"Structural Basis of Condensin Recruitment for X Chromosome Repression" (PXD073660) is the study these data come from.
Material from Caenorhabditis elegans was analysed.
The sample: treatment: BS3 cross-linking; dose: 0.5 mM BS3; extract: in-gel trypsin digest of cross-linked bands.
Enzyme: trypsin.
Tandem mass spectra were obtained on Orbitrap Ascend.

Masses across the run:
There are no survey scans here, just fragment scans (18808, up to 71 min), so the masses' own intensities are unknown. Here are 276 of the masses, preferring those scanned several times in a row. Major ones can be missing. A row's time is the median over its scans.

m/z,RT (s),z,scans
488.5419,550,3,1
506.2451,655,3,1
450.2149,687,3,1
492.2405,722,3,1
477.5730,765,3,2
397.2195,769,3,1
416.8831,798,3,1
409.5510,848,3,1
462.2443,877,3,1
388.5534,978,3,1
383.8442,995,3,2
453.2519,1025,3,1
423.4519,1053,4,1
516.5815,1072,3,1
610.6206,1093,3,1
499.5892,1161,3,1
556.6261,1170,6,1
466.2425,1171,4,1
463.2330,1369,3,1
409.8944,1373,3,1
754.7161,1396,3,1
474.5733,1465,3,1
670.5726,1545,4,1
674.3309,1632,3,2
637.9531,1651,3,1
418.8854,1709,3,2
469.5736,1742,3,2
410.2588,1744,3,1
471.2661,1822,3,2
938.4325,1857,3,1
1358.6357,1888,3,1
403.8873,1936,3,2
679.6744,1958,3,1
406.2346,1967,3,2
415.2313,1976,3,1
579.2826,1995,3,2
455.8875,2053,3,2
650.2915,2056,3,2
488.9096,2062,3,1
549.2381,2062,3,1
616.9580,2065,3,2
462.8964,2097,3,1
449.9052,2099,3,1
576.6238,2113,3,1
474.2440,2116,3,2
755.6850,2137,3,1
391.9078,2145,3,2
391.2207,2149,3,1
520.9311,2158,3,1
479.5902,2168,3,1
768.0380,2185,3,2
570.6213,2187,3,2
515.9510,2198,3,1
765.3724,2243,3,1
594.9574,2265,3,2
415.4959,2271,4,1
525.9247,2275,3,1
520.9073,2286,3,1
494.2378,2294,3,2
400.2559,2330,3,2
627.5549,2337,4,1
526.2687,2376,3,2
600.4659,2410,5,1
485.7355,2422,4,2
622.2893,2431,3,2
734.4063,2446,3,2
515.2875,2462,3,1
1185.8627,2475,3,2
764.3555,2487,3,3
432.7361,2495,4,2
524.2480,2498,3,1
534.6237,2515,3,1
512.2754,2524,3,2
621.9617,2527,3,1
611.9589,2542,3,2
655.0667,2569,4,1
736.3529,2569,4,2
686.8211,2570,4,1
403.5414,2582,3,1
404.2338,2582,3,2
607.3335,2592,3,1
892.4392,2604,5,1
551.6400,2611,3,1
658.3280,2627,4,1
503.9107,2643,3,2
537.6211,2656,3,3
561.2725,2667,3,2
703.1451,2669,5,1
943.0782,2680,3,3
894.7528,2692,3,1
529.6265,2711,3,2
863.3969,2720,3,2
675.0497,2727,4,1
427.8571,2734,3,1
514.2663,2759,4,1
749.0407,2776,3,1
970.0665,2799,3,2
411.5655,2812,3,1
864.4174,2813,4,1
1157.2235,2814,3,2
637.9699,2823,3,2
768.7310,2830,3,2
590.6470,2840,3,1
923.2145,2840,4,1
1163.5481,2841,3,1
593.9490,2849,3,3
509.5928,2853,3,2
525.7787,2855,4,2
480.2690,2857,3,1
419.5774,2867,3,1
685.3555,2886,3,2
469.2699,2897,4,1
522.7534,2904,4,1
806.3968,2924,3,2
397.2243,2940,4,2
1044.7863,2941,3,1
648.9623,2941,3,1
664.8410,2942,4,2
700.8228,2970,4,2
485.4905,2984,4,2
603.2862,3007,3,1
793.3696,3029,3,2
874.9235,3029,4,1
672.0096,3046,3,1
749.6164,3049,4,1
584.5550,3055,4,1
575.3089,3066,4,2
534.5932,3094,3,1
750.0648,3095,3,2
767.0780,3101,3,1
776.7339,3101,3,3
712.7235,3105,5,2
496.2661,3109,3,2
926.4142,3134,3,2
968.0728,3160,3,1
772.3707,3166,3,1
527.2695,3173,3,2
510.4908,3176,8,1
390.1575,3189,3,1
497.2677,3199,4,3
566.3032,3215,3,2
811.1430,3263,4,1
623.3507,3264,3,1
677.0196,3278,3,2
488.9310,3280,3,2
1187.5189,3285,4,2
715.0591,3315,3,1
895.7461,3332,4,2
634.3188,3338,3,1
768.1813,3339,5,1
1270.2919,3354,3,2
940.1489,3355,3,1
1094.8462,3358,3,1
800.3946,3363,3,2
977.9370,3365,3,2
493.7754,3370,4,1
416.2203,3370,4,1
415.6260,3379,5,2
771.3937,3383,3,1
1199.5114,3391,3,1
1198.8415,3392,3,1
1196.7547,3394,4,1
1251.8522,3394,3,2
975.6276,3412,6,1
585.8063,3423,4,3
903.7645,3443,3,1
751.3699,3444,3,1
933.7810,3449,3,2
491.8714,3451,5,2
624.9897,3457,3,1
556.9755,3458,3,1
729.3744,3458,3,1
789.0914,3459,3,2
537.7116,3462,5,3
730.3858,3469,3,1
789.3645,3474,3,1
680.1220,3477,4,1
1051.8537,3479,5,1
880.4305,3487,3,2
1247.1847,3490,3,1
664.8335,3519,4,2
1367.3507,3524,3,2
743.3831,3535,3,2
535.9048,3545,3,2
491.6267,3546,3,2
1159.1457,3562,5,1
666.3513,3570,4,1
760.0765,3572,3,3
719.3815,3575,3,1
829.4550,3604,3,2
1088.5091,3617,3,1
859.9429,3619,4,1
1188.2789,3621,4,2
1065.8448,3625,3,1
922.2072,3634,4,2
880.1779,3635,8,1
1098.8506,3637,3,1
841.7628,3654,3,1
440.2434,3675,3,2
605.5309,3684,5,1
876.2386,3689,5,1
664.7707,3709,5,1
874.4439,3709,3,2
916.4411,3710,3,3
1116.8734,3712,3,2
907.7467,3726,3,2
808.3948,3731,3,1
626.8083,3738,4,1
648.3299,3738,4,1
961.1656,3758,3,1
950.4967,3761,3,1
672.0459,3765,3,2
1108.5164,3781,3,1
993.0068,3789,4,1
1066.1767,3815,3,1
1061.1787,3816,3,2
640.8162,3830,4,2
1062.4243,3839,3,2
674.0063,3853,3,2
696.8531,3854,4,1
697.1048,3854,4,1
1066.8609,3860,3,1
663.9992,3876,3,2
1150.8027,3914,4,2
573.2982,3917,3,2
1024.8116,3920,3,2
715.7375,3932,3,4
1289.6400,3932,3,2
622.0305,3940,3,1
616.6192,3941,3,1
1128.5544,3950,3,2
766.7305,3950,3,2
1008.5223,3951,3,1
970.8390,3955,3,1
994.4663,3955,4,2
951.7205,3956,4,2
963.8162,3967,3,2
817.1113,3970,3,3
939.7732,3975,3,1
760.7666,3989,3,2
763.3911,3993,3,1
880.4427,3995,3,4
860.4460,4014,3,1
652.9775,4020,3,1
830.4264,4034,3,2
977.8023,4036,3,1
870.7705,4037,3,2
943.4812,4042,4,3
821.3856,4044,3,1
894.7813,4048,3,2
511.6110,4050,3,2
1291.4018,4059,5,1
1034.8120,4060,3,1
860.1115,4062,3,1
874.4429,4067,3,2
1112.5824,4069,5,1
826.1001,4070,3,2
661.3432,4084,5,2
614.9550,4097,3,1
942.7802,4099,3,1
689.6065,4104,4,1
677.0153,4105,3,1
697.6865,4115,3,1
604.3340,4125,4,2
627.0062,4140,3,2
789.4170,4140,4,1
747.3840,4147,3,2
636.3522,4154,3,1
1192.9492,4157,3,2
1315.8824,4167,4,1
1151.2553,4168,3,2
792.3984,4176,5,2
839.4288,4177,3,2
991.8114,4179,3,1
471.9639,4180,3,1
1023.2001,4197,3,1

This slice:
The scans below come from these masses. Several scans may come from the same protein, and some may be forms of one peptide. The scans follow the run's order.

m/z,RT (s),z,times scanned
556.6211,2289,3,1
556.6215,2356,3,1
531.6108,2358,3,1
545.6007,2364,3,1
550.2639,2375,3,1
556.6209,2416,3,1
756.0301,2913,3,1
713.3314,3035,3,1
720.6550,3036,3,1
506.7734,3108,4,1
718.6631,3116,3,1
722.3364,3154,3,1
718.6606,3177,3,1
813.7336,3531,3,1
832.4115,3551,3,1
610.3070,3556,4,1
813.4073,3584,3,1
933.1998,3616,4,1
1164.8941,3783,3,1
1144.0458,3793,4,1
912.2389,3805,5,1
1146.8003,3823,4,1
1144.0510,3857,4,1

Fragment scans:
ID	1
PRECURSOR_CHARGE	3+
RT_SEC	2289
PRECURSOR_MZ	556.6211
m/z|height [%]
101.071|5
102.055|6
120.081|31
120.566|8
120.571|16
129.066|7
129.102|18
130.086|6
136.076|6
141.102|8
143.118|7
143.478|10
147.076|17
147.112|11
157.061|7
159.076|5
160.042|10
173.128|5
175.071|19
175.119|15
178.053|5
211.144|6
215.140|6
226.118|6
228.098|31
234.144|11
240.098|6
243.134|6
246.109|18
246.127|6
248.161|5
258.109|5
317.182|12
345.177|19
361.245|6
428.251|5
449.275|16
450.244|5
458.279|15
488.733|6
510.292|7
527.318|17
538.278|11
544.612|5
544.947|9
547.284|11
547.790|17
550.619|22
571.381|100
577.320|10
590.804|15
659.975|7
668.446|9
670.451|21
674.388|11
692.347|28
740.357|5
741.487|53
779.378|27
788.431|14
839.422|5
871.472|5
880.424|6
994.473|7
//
Interpretation: KLE(+57.02)VFNTSDTLESK - tentative, 40%; alternatively K(+57.02)LEVFNTSDTLESK - speculative, 20%; alternatively (+57.02)-KLEVFNTSDTLESK - speculative, 15%
Matched peaks for the leading candidate:
102.055  E immonium
120.081  F immonium
129.102  y1-H2O
130.086  y1-NH3
147.112  y1
234.144  y2
345.177  y3-H2O
428.251  b3
488.733  y9-H2O^2
510.292  b4-NH3
527.318  b4
550.619  precursor-H2O^3
577.320  y5
674.388  b5
692.347  y6
779.378  y7
788.431  b6
871.472  b7-H2O
880.424  y8
994.473  y9

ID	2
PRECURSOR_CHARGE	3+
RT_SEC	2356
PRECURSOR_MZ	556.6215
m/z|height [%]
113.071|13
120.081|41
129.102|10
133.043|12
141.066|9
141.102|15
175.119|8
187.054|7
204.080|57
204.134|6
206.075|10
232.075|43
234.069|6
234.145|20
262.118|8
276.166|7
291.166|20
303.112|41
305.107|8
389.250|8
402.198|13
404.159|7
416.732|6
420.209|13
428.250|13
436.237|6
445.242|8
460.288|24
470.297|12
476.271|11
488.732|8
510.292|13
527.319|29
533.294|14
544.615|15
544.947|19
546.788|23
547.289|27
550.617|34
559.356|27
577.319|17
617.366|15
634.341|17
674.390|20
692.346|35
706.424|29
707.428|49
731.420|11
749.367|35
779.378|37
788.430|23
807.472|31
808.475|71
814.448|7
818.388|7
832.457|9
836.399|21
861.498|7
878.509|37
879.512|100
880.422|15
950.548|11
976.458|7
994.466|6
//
Interpretation: unknown

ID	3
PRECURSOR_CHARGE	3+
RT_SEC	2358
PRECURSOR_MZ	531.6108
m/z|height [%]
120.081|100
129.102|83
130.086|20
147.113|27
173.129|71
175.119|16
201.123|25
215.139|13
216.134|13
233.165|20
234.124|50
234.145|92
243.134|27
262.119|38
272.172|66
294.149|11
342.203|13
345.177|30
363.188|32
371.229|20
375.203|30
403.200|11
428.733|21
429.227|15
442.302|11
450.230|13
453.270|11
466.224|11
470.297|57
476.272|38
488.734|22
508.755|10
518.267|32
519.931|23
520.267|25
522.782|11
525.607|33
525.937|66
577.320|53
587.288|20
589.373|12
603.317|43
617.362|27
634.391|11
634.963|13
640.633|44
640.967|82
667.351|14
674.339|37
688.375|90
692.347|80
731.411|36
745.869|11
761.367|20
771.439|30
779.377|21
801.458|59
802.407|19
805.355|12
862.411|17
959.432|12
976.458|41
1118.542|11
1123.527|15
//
Interpretation: not identified

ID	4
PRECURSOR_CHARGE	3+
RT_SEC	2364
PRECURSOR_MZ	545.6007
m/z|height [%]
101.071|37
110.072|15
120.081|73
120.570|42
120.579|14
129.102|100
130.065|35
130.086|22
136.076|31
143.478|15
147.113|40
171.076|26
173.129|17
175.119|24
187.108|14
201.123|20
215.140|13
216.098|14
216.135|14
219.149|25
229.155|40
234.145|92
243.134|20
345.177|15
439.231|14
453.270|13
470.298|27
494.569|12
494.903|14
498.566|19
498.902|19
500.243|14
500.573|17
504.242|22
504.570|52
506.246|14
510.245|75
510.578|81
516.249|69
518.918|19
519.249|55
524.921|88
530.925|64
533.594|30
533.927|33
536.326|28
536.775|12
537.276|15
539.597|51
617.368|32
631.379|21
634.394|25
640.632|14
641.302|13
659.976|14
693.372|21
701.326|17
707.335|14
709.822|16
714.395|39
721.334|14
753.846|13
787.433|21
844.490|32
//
Interpretation: KLEVFNTSDTLESK and an aluminium ion in place of three protons (+23.958 Da), position not fixed by the fragments - tentative, 40%
Matched peaks:
120.081  F immonium
129.102  y1-H2O
130.086  y1-NH3
147.113  y1
216.135  y2-H2O
234.145  y2
345.177  y3-H2O
453.270  b4-NH3
470.298  b4
539.597  precursor-H2O^3
617.368  b5
701.326  b12^2
753.846  y13^2

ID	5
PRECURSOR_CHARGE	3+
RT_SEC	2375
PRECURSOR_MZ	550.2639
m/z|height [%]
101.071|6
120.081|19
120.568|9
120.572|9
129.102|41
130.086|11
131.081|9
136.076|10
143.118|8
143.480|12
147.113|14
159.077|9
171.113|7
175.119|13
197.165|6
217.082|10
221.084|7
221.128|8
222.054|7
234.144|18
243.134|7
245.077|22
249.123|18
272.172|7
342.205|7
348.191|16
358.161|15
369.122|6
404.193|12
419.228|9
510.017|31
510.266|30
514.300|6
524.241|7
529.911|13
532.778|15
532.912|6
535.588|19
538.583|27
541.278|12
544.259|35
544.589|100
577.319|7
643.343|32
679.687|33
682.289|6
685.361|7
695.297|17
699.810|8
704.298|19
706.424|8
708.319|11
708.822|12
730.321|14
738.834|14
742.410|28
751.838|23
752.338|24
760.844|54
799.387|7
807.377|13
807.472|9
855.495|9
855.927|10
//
Interpretation: KLEVFNTSDTLESK + a calcium ion in place of two protons (+37.947 Da) (site open) - speculative, 30%
Matched peaks:
120.081  F immonium
129.102  y1-H2O
130.086  y1-NH3
147.113  y1
234.144  y2
544.259  precursor-H2O^3
544.589  precursor-NH3^3
577.319  y5
695.297  y12-H2O^2
699.810  b12-NH3^2
704.298  y12^2
708.319  b12^2
708.822  b12^2 M+1
751.838  b13^2
752.338  b13^2 M+1
760.844  y13^2

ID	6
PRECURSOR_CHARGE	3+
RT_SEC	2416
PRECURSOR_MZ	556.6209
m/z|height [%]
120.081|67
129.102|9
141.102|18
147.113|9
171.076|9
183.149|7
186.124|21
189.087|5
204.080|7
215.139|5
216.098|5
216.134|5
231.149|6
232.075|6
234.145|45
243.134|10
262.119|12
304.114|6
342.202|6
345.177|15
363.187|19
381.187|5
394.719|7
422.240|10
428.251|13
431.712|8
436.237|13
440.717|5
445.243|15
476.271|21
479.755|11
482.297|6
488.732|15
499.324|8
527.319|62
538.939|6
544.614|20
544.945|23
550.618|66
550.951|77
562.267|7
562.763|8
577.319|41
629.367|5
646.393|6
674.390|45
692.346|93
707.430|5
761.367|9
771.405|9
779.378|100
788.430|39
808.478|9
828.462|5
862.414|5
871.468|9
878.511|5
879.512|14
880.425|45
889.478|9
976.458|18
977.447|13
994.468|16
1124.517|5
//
Interpretation: K(+57.02)LEVFNTSDTLESK - tentative, 45%; alternatively (+57.02)-KLEVFNTSDTLESK - tentative, 40%
Matched peaks for the leading candidate:
120.081  F immonium
129.102  y1-H2O
141.102  b2-H2O^2
147.113  y1
171.076  internal-TS-H2O
189.087  internal-TS
215.139  internal-TL
216.098  internal-NT
216.134  y2-H2O
234.145  y2
243.134  internal-LE
262.119  internal-FN
304.114  internal-TSD
342.202  internal-LEV
345.177  y3-H2O
363.187  y3
381.187  y7-H2O^2
394.719  b6^2
428.251  b3
431.712  y8-H2O^2
436.237  b7-H2O^2
440.717  y8^2
445.243  b7^2
476.271  y4
479.755  b8-H2O^2
488.732  y9-H2O^2
499.324  a4
527.319  b4
550.618  precursor-H2O^3
550.951  precursor-NH3^3
562.267  y10-H2O^2
562.763  y10-NH3^2
577.319  y5
646.393  a5
674.390  b5
692.346  y6
771.405  b6-NH3
779.378  y7
788.430  b6
862.414  y8-H2O
871.468  b7-H2O
880.425  y8
889.478  b7
976.458  y9-H2O
977.447  y9-NH3
994.468  y9
1124.517  y10-NH3

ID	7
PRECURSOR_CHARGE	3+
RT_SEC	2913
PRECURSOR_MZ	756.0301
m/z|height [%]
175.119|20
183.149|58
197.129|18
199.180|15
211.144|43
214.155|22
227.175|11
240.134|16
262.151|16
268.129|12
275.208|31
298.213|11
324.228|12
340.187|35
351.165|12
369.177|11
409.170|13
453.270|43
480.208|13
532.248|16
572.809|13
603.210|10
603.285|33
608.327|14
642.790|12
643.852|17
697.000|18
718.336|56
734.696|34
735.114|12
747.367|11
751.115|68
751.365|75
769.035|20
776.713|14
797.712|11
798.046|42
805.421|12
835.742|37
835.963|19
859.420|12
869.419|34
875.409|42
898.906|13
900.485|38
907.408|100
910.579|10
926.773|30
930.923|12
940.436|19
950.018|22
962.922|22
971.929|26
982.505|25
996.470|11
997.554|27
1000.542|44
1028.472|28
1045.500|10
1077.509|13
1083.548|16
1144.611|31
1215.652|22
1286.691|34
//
Interpretation: LPIEPNEM(+15.99)DQTLANM(+15.99)FDKK - good, 90%
Matched peaks:
183.149  a2
211.144  b2
275.208  y2
324.228  b3
340.187  internal-PIE
453.270  b4
603.210  internal-PNEM(+15.99)D
718.336  y18^3
734.696  precursor-CH4SO^3
805.421  y7-CH4SO
869.419  y7
875.409  y15-CH4SO^2
907.408  y15^2
940.436  b8
962.922  y16-H2O^2
971.929  y16^2
982.505  y8
996.470  y17-CH4SO^2
1028.472  y17^2
1083.548  y9

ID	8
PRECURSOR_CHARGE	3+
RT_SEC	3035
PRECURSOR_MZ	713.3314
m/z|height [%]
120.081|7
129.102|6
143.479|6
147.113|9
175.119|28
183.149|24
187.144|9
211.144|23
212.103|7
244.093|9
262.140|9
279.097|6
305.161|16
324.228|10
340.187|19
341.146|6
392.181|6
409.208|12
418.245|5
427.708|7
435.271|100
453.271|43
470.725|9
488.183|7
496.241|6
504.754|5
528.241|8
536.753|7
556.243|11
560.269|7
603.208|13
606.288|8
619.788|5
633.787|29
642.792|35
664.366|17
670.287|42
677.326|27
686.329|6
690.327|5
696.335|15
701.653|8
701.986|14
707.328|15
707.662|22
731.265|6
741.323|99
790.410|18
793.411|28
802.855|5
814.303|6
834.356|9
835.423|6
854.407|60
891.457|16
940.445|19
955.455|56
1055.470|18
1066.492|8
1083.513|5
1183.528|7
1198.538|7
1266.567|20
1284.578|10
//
Against scan 7, this peptide measures about 128.10 Da lighter. Recurring here: that scan's b2, b3, b4 and b8. Shifted by that mass: scan 7's y2 to 147.113 (y1 here), y7 to 741.323 (y6 here), y8 to 854.407 (y7 here), y9 to 955.455 (y8 here).
Interpretation: LPIEPNEM(+15.99)DQTLANM(+15.99)FDK - good, 95%
Matched peaks:
120.081  F immonium
129.102  y1-H2O
147.113  y1
183.149  a2
211.144  b2
212.103  internal-PN
244.093  internal-NE
262.140  y2
324.228  b3
340.187  internal-PIE
341.146  internal-EPN
392.181  y3-NH3
409.208  y3
427.708  y7^2
453.271  b4
488.183  internal-PNEM(+15.99)
556.243  y4
603.208  internal-PNEM(+15.99)D
606.288  y5-CH4SO
664.366  b6
670.287  y5
677.326  y6-CH4SO
707.328  precursor-H2O^3
707.662  precursor-NH3^3
731.265  internal-PNEM(+15.99)DQ
741.323  y6
790.410  y7-CH4SO
793.411  b7
834.356  y14-H2O^2
854.407  y7
891.457  y8-CH4SO
940.445  b8
955.455  y8
1055.470  b9
1066.492  y9-NH3
1083.513  y9
1183.528  b10
1198.538  y10
1266.567  b11-H2O
1284.578  b11

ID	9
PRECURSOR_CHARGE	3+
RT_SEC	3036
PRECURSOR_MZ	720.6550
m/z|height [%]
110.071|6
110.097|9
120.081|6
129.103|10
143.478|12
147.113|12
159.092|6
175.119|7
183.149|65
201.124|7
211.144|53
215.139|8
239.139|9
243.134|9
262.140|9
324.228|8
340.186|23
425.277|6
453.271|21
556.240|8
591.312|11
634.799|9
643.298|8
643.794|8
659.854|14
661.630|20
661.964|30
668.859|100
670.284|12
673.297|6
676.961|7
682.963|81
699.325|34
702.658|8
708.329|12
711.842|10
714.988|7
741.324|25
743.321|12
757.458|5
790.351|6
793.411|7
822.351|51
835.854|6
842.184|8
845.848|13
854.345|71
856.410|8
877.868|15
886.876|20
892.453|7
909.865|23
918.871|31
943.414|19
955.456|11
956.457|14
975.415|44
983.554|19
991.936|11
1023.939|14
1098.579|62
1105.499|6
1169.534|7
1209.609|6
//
Compared with scan 8, this peptide measures about 21.97 Da heavier. The peaks in common include scan 8's b4, b7, y1, y2, y4, y5, y6 and y8.
Interpretation: LPIEPNEMDQTLANM(+15.99)FDK with a potassium ion in place of a proton (+37.956 Da) (unlocalised) - good, 90%
Matched peaks:
120.081  F immonium
129.103  y1-H2O
147.113  y1
183.149  a2
211.144  b2
262.140  y2
324.228  b3
340.186  internal-PIE
425.277  a4
453.271  b4
556.240  y4
670.284  y5
741.324  y6
793.411  b7
854.345  y14^2
909.865  y15-H2O^2
918.871  y15^2
955.456  y8
975.415  y16^2
991.936  y17-CH4SO^2
1023.939  y17^2

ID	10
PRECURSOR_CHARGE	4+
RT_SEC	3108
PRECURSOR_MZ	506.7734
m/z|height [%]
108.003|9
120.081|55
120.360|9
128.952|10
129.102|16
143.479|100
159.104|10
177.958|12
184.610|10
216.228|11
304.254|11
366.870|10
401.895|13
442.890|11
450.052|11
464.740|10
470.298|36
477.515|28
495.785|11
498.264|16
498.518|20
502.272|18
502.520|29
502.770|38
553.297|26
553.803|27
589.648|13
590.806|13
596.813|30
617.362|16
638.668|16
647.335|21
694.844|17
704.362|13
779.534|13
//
Interpretation: KLEVFNTSDTLESKVWK - good, 90%
Matched peaks:
120.081  F immonium
129.102  y1-H2O
470.298  b4
495.785  y8^2
502.272  precursor-H2O^4
502.520  precursor-NH3^4
502.770  precursor-NH3^4 M+1
553.297  y9^2
553.803  y9^2 M+1
596.813  y10^2
617.362  b5
647.335  y11^2
704.362  y12^2

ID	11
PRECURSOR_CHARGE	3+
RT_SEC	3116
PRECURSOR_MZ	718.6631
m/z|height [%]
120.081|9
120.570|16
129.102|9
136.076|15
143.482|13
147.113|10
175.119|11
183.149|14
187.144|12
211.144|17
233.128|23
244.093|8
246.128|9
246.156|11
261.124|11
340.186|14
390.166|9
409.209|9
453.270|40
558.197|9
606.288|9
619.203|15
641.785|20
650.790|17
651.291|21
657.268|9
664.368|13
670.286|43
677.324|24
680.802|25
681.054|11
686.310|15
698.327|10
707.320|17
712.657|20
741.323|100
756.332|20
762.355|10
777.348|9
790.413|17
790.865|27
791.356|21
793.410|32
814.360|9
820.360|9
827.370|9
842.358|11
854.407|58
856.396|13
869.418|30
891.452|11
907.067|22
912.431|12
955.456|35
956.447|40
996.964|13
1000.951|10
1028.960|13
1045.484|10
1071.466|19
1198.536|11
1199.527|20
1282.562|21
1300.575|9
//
Compared with scan 8, this peptide measures about 16.00 Da heavier. Shared peaks include scan 8's b7, y1, y3, y5, y6, y7, y8 and y10. Shifted by that mass: scan 8's b8 to 956.447, b9 to 1071.466, b10 to 1199.527, b11 to 1300.575.
Interpretation: LPIEPNEM(+31.99)DQTLANM(+15.99)FDK - good, 85%
Matched peaks:
120.081  F immonium
129.102  y1-H2O
147.113  y1
183.149  a2
211.144  b2
244.093  internal-NE
340.186  internal-PIE
409.209  y3
453.270  b4
606.288  y5-CH4SO
619.203  internal-PNEM(+31.99)D
664.368  b6
670.286  y5
677.324  y6-CH4SO
712.657  precursor-H2O^3
741.323  y6
790.413  y7-CH4SO
793.410  b7
842.358  y14-H2O^2
854.407  y7
955.456  y8
956.447  b8
1071.466  b9
1198.536  y10
1199.527  b10
1282.562  b11-H2O
1300.575  b11

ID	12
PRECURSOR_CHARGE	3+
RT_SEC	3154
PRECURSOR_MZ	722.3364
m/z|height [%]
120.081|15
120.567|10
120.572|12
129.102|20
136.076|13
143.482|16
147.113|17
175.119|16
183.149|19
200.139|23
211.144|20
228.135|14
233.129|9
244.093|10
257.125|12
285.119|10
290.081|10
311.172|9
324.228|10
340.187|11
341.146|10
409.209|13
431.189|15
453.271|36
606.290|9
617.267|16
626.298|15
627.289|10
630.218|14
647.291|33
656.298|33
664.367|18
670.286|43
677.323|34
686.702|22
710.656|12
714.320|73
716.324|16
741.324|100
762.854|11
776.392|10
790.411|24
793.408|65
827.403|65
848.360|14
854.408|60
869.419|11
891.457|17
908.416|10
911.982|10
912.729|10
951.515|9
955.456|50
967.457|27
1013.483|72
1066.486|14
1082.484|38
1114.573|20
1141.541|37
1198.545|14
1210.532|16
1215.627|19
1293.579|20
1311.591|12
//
Interpretation: none found

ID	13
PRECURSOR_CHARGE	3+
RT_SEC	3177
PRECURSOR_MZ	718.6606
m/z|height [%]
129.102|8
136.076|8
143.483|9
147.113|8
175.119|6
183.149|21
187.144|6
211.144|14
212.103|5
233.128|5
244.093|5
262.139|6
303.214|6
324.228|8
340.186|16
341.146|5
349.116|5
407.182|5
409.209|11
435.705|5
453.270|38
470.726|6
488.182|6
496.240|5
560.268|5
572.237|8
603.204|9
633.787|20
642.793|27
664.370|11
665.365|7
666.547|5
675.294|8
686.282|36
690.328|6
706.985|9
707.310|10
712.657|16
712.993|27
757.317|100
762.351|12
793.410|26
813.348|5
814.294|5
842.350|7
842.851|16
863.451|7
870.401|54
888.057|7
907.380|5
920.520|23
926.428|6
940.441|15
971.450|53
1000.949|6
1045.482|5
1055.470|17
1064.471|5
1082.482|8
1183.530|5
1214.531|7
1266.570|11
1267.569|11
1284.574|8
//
Same precursor as scan 11. A modification may sit on another residue here, which would move the fragments between the two sites. Shared peaks include that scan's b2, b4, b6, b7, y1 and y3.
Interpretation: LPIEPNEM(+15.99)DQTLANM(+31.99)FDK - good, 90%
Matched peaks:
129.102  y1-H2O
147.113  y1
183.149  a2
211.144  b2
212.103  internal-PN
244.093  internal-NE
262.139  y2
324.228  b3
340.186  internal-PIE
341.146  internal-EPN
349.116  internal-ANM(+31.99)
409.209  y3
435.705  y7^2
453.270  b4
488.182  internal-PNEM(+15.99)
572.237  y4
603.204  internal-PNEM(+15.99)D
664.370  b6
686.282  y5
712.657  precursor-H2O^3
712.993  precursor-NH3^3
757.317  y6
793.410  b7
842.350  y14-H2O^2
842.851  y14-NH3^2
870.401  y7
940.441  b8
971.450  y8
1055.470  b9
1082.482  y9-NH3
1183.530  b10
1214.531  y10
1266.570  b11-H2O
1267.569  b11-H2O M+1
1284.574  b11

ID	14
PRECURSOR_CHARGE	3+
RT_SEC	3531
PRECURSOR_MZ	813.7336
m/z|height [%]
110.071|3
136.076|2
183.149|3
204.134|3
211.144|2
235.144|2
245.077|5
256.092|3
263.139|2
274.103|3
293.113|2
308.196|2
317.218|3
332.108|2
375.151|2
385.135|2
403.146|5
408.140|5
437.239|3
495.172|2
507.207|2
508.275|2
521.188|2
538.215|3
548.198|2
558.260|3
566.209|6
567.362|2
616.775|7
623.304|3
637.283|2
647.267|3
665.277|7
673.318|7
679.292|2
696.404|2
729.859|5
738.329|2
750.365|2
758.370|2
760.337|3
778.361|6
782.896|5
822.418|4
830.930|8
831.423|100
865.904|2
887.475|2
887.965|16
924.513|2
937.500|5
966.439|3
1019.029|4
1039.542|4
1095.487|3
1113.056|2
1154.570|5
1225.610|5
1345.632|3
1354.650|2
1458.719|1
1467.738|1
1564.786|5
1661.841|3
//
Interpretation: ASDEYVLPPLEAN(+0.98)DLDEHLIGK - firm, 99%
Matched peaks:
110.071  H immonium
136.076  Y immonium
183.149  internal-LP-CO
204.134  y2
211.144  internal-LP
235.144  internal-YV-CO
245.077  internal-DE
256.092  b3-H2O
263.139  internal-YV
274.103  b3
293.113  internal-EY
308.196  internal-LPP
317.218  y3
332.108  internal-SDE
375.151  a4
385.135  b4-H2O
403.146  b4
408.140  internal-DEY
437.239  internal-PPLE
495.172  internal-SDEY
507.207  internal-DEYV
508.275  internal-PPLEA
538.215  a5
548.198  b5-H2O
566.209  b5
567.362  y5
623.304  internal-PPLEAN(+0.98)
637.283  a6
647.267  b6-H2O
665.277  b6
696.404  y6
750.365  a7
778.361  b7
782.896  y14^2
822.418  y15-H2O^2
831.423  y15^2
887.965  y16^2
924.513  y8
937.500  y17^2
1019.029  y18^2
1039.542  y9
1154.570  y10
1225.610  y11
1354.650  y12
1467.738  y13
1564.786  y14
1661.841  y15

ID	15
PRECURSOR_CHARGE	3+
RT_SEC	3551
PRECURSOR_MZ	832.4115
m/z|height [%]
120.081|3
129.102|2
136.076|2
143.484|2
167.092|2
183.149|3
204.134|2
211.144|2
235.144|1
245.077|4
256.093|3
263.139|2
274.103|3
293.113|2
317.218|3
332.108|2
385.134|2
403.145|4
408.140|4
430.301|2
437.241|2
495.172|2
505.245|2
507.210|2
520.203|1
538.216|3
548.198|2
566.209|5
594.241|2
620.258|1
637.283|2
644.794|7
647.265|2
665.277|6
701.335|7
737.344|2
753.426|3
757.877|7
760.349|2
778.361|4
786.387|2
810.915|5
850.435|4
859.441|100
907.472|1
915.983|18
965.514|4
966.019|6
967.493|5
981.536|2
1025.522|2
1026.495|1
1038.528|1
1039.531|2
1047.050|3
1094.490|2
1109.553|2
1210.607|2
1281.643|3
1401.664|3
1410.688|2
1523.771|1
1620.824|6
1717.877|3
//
Compared with scan 14, this peptide measures about 56.03 Da heavier. The peaks in common include that scan's b3, b4, b5, b6, b7, y2 and y3. Moved by the same mass: scan 14's y10 to 1210.607, y11 to 1281.643, y12 to 1410.688, y13 to 1523.771, y14 to 1620.824.
Interpretation: ASDEYVLPPLEANDLDEH(+57.02)LIGK - tentative, 55%; alternatively ASDEYVLPPLEANDLDE(+57.02)HLIGK - speculative, 20%
Matched peaks for the leading candidate:
129.102  y1-H2O
136.076  Y immonium
183.149  internal-LP-CO
204.134  y2
211.144  internal-LP
235.144  internal-YV-CO
245.077  internal-DE
256.093  b3-H2O
263.139  internal-YV
274.103  b3
293.113  internal-EY
317.218  y3
332.108  internal-SDE
385.134  b4-H2O
403.145  b4
408.140  internal-DEY
430.301  y4
437.241  internal-PPLE
495.172  internal-SDEY
507.210  internal-DEYV
538.216  a5
548.198  b5-H2O
566.209  b5
637.283  a6
647.265  b6-H2O
665.277  b6
753.426  y6
760.349  b7-H2O
778.361  b7
810.915  y14^2
850.435  y7-H2O
859.441  y15^2
907.472  y16-NH3^2
915.983  y16^2
965.514  y17^2
966.019  y17^2 M+1
981.536  y8
1038.528  y18-NH3^2
1047.050  y18^2
1210.607  y10
1281.643  y11
1410.688  y12
1523.771  y13
1620.824  y14
1717.877  y15

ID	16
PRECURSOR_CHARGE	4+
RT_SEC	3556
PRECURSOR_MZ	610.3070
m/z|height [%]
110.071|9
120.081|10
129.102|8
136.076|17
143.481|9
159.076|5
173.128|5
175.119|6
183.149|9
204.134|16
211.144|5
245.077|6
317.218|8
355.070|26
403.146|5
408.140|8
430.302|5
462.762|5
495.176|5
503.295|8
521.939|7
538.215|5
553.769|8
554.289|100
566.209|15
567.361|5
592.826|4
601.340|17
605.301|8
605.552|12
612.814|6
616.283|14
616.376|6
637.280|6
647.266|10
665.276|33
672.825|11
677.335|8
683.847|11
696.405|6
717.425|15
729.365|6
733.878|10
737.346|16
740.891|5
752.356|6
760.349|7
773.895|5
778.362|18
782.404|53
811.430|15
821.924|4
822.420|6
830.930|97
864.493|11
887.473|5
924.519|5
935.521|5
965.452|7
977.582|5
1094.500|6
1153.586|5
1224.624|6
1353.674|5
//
Compared with scan 14, the neutral mass is about 0.98 Da lighter. The peaks in common include that scan's b5, b6, b7, y2, y3, y5, y6 and y8. Shifted by that mass, divided by the ion's charge: scan 14's y10 to 1153.586, y11 to 1224.624, y12 to 1353.674, y14^2 to 782.404, y15^2 to 830.930.
Interpretation: ASDEYVLPPLEANDLDEHLIGK - firm, 99%
Matched peaks:
110.071  H immonium
129.102  y1-H2O
136.076  Y immonium
159.076  b2
183.149  internal-LP-CO
204.134  y2
211.144  internal-LP
245.077  internal-DE
317.218  y3
403.146  b4
408.140  internal-DEY
430.302  y4
462.762  y8^2
495.176  internal-SDEY
521.939  y14^3
538.215  a5
554.289  y15^3
566.209  b5
567.361  y5
612.814  y11^2
637.280  a6
647.266  b6-H2O
665.276  b6
677.335  y12^2
696.405  y6
733.878  y13^2
760.349  b7-H2O
773.895  y14-NH3^2
778.362  b7
782.404  y14^2
811.430  y7
821.924  y15-H2O^2
822.420  y15-NH3^2
830.930  y15^2
887.473  y16^2
924.519  y8
1153.586  y10
1224.624  y11
1353.674  y12

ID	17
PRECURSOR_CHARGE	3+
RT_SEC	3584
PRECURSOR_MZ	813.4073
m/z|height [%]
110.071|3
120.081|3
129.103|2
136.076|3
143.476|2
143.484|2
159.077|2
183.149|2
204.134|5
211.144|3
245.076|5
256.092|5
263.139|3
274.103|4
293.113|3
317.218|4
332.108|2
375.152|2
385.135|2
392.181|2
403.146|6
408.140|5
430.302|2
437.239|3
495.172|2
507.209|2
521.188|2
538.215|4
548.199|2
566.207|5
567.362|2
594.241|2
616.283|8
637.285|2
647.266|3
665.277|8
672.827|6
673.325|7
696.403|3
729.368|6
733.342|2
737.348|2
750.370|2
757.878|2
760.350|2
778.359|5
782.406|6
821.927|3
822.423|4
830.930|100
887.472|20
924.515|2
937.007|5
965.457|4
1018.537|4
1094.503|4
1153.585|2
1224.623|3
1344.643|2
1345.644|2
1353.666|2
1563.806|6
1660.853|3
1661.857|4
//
The same neutral mass as scan 16, in a different charge state and at about the same time. The peaks in common include that scan's y6, y8, y10, y11, y12, y14^2, y15^2 and y16^2.
Interpretation: ASDEYVLPPLEANDLDEHLIGK - firm, 99%
Matched peaks:
110.071  H immonium
129.103  y1-H2O
136.076  Y immonium
159.077  b2
183.149  internal-LP-CO
204.134  y2
211.144  internal-LP
245.076  internal-DE
256.092  b3-H2O
263.139  internal-YV
274.103  b3
293.113  internal-EY
317.218  y3
332.108  internal-SDE
375.152  a4
385.135  b4-H2O
392.181  internal-EYV
403.146  b4
408.140  internal-DEY
430.302  y4
437.239  internal-PPLE
495.172  internal-SDEY
507.209  internal-DEYV
538.215  a5
548.199  b5-H2O
566.207  b5
567.362  y5
637.285  a6
647.266  b6-H2O
665.277  b6
696.403  y6
750.370  a7
760.350  b7-H2O
778.359  b7
782.406  y14^2
821.927  y15-H2O^2
822.423  y15-NH3^2
830.930  y15^2
887.472  y16^2
924.515  y8
937.007  y17^2
1018.537  y18^2
1153.585  y10
1224.623  y11
1353.666  y12
1563.806  y14
1660.853  y15
1661.857  y15 M+1

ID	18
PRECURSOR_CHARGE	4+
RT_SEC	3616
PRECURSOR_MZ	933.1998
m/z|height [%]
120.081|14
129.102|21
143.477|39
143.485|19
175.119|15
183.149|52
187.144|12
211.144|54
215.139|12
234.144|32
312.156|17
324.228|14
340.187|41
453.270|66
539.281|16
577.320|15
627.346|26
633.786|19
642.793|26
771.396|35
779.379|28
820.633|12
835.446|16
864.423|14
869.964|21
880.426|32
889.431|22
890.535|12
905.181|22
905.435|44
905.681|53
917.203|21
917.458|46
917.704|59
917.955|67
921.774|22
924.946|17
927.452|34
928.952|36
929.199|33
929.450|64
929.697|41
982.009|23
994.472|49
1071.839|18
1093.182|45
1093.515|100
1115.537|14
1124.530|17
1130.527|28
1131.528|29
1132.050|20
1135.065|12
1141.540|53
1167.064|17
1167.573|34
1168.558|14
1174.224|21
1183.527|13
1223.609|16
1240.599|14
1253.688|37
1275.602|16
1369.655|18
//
Against scan 7, this peptide measures about 1463.70 Da heavier. Recurring here: that scan's b2, b3 and b4.
Interpretation: LPIEPNEM(+15.99)DQTLANM(+15.99)FDKKLEVFNTSDTLESK - firm, 99%
Matched peaks:
120.081  F immonium
129.102  y1-H2O
183.149  a2
211.144  b2
234.144  y2
324.228  b3
340.187  internal-PIE
453.270  b4
577.320  y5
779.379  y7
869.964  y15^2
880.426  y8
917.203  precursor-CH4SO^4
917.458  precursor-CH4SO^4 M+1
917.704  precursor-CH4SO^4 M+2
917.955  precursor-CH4SO^4 M+3
928.952  precursor-NH3^4
929.199  precursor-NH3^4 M+1
929.450  precursor-NH3^4 M+2
929.697  precursor-NH3^4 M+3
994.472  y9
1093.182  y28^3
1093.515  y28^3 M+1
1115.537  b19-H2O^2
1124.530  b19^2
1135.065  y20-CH4SO^2
1141.540  y10
1167.064  y20^2
1167.573  y20^2 M+1
1183.527  b10
1223.609  y21^2
1240.599  y11
1369.655  y12

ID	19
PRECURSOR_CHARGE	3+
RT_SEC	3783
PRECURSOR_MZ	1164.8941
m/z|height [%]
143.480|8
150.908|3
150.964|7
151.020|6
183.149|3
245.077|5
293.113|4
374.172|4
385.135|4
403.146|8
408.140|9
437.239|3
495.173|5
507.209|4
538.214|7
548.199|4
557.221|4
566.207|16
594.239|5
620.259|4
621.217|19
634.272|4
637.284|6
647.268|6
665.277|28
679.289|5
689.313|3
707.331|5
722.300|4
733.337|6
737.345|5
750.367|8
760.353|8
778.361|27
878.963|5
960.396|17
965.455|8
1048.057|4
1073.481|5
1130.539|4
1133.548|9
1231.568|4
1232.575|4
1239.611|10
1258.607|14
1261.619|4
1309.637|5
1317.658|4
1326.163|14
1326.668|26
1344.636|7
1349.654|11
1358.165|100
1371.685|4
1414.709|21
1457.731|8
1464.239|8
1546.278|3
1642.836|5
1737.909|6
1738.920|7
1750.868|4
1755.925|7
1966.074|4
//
Compared with scan 17, the neutral mass is about 1054.46 Da heavier. Shared peaks include that scan's b4, b5, b6 and b7. Moved by the same mass, divided by the ion's charge: scan 17's y2 to 1258.607 (y11 here), y3 to 1371.685 (y12 here), y6 to 1750.868 (y15 here), y14^2 to 1309.637 (y23^2 here), y15^2 to 1358.165 (y24^2 here).
Interpretation: ASDEYVLPPLEANDLDEHLIGKLPIEPNEM(+15.99)D - good, 85%
Matched peaks:
245.077  internal-DE
293.113  internal-EY
385.135  b4-H2O
403.146  b4
408.140  internal-DEY
437.239  internal-PPLE
495.173  internal-SDEY
507.209  internal-DEYV
538.214  a5
548.199  b5-H2O
557.221  y5-CH4SO
566.207  b5
621.217  y5
637.284  a6
647.268  b6-H2O
665.277  b6
750.367  a7
760.353  b7-H2O
778.361  b7
960.396  y8
1073.481  y9
1258.607  y11
1309.637  y23^2
1326.163  y24-CH4SO^2
1326.668  y24-CH4SO^2 M+1
1349.654  y24-NH3^2
1358.165  y24^2
1371.685  y12
1414.709  y25^2
1464.239  y26^2
1750.868  y15

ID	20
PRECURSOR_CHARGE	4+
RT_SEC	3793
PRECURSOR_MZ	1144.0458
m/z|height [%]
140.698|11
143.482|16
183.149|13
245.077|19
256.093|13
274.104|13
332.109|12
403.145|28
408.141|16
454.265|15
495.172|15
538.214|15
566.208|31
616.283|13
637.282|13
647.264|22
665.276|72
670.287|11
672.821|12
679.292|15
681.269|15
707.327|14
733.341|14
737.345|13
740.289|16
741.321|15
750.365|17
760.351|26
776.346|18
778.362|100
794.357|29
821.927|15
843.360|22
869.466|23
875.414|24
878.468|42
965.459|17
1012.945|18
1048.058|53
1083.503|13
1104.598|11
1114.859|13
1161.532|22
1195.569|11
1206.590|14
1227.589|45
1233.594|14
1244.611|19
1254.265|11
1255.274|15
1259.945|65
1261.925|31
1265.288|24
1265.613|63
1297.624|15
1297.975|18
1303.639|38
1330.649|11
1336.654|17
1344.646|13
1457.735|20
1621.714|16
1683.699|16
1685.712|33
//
Interpretation: ASDEYVLPPLEANDLDEHLIGKLPIEPNEM(+31.99)DQTLANM(+15.99)FDK - speculative, 35%
Matched peaks:
256.093  b3-H2O
274.104  b3
332.109  internal-SDE
403.145  b4
408.141  internal-DEY
495.172  internal-SDEY
538.214  a5
566.208  b5
637.282  a6
647.264  b6-H2O
665.276  b6
670.287  y5
741.321  y6
750.365  a7
760.351  b7-H2O
778.362  b7
875.414  b8
1083.503  y9
1161.532  y20-NH3^2
1233.594  y32^3
1303.639  y34^3
1336.654  y35^3
1683.699  y14-H2O

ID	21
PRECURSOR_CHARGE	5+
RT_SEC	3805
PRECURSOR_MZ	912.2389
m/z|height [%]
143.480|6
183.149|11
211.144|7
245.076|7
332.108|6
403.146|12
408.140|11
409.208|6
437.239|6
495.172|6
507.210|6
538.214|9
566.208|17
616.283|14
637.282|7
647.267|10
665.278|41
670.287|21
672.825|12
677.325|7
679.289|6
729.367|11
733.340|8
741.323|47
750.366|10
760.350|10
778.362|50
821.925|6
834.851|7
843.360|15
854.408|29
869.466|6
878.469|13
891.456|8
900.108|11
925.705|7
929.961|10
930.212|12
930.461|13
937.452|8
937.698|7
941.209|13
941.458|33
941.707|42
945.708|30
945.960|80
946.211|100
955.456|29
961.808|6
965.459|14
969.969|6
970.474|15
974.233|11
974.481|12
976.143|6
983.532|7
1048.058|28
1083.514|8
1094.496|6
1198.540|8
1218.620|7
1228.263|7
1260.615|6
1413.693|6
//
Compared with scan 19, the neutral mass is about 1064.50 Da heavier. Shared peaks include scan 19's b4, b5, b6 and b7.
Interpretation: ASDEYVLPPLEANDLDEHLIGKLPIEPNEM(+15.99)DQTLANM(+15.99)FDK - good, 90%
Matched peaks:
332.108  internal-SDE
403.146  b4
408.140  internal-DEY
409.208  y3
437.239  internal-PPLE
495.172  internal-SDEY
507.210  internal-DEYV
538.214  a5
566.208  b5
637.282  a6
647.267  b6-H2O
665.278  b6
670.287  y5
677.325  y6-CH4SO
741.323  y6
750.366  a7
760.350  b7-H2O
778.362  b7
834.851  y14-NH3^2
843.360  y14^2
854.408  y7
891.456  y8-CH4SO
937.452  y8-H2O
955.456  y8
1083.514  y9
1198.540  y10
1228.263  y32^3
1260.615  y33^3

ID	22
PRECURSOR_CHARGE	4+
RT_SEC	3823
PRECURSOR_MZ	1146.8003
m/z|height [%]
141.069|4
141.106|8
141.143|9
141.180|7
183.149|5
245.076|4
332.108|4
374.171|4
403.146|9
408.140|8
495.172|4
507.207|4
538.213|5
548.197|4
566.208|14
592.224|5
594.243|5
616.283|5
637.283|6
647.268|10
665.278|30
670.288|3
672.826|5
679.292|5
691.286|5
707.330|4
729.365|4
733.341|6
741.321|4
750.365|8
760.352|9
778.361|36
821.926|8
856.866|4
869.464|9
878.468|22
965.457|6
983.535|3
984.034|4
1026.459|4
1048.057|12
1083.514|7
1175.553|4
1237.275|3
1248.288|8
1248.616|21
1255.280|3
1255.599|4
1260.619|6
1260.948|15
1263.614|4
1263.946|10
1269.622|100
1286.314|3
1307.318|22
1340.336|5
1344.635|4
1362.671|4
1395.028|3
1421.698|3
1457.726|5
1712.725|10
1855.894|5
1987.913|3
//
Interpretation: none found

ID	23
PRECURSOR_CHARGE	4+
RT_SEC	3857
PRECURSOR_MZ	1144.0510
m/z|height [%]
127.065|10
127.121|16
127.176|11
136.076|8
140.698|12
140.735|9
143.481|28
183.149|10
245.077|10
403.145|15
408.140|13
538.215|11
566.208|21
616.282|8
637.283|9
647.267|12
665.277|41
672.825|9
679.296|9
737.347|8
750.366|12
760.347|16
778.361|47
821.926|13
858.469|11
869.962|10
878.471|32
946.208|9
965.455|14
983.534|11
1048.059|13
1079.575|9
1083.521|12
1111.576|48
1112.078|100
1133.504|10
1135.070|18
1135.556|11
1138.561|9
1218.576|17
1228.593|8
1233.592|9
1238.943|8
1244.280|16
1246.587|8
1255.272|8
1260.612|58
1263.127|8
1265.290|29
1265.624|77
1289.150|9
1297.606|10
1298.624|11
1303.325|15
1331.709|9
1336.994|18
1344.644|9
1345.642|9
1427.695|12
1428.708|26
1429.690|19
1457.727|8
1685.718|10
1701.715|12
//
Interpretation: ASDEYVLPPLEANDLDEHLIGKLPIEPNEM(+31.99)DQTLANM(+15.99)FDK - speculative, 30%
Matched peaks:
136.076  Y immonium
403.145  b4
538.215  a5
566.208  b5
637.283  a6
647.267  b6-H2O
665.277  b6
750.366  a7
760.347  b7-H2O
778.361  b7
1083.521  y9
1233.592  y32^3
1701.715  y14

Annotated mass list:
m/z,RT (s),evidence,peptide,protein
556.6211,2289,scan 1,KLE(+57.02)VFNTSDTLESK (only a guess),"dpy-26, if the peptide is right"
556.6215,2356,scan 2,unknown,-
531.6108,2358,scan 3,unknown,-
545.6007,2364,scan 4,KLEVFNTSDTLESK with an aluminium ion in place of three protons (+23.958 Da); the site is not settled (only a guess),"dpy-26, if the peptide is right"
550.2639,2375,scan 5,KLEVFNTSDTLESK + a calcium ion in place of two protons (+37.947 Da) (site open) (only a guess),"dpy-26, if the peptide is right"
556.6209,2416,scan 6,K(+57.02)LEVFNTSDTLESK (site uncertain),dpy-26
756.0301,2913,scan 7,LPIEPNEM(+15.99)DQTLANM(+15.99)FDKK,dpy-26
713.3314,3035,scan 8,LPIEPNEM(+15.99)DQTLANM(+15.99)FDK,dpy-26
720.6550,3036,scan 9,LPIEPNEMDQTLANM(+15.99)FDK with a potassium ion in place of a proton (+37.956 Da); the site is not settled,dpy-26
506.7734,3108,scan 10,KLEVFNTSDTLESKVWK,dpy-26
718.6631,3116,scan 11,LPIEPNEM(+31.99)DQTLANM(+15.99)FDK,dpy-26
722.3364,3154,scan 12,unknown,-
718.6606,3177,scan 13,LPIEPNEM(+15.99)DQTLANM(+31.99)FDK,dpy-26
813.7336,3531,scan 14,ASDEYVLPPLEAN(+0.98)DLDEHLIGK,dpy-26
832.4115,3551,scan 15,ASDEYVLPPLEANDLDEH(+57.02)LIGK (uncertain),"dpy-26, if the peptide is right"
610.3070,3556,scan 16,ASDEYVLPPLEANDLDEHLIGK,dpy-26
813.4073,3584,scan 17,ASDEYVLPPLEANDLDEHLIGK,dpy-26
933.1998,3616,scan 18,LPIEPNEM(+15.99)DQTLANM(+15.99)FDKKLEVFNTSDTLESK,dpy-26
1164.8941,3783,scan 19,ASDEYVLPPLEANDLDEHLIGKLPIEPNEM(+15.99)D,dpy-26
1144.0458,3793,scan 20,ASDEYVLPPLEANDLDEHLIGKLPIEPNEM(+31.99)DQTLANM(+15.99)FDK (only a guess),"dpy-26, if the peptide is right"
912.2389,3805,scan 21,ASDEYVLPPLEANDLDEHLIGKLPIEPNEM(+15.99)DQTLANM(+15.99)FDK,dpy-26
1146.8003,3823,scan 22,unknown,-
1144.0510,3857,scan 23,ASDEYVLPPLEANDLDEHLIGKLPIEPNEM(+31.99)DQTLANM(+15.99)FDK (only a guess),"dpy-26, if the peptide is right"

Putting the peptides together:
- Scans 6, 7, 8, 9, 10, 11, 13, 14, 16, 17, 18, 19 and 21: 8 peptides of Condensin complex subunit dpy-26 (dpy-26, G5EGE9). These scans cover residues 444-500 of its 1263 residues. Scans 1, 4, 5, 15, 20 and 23 may belong here too.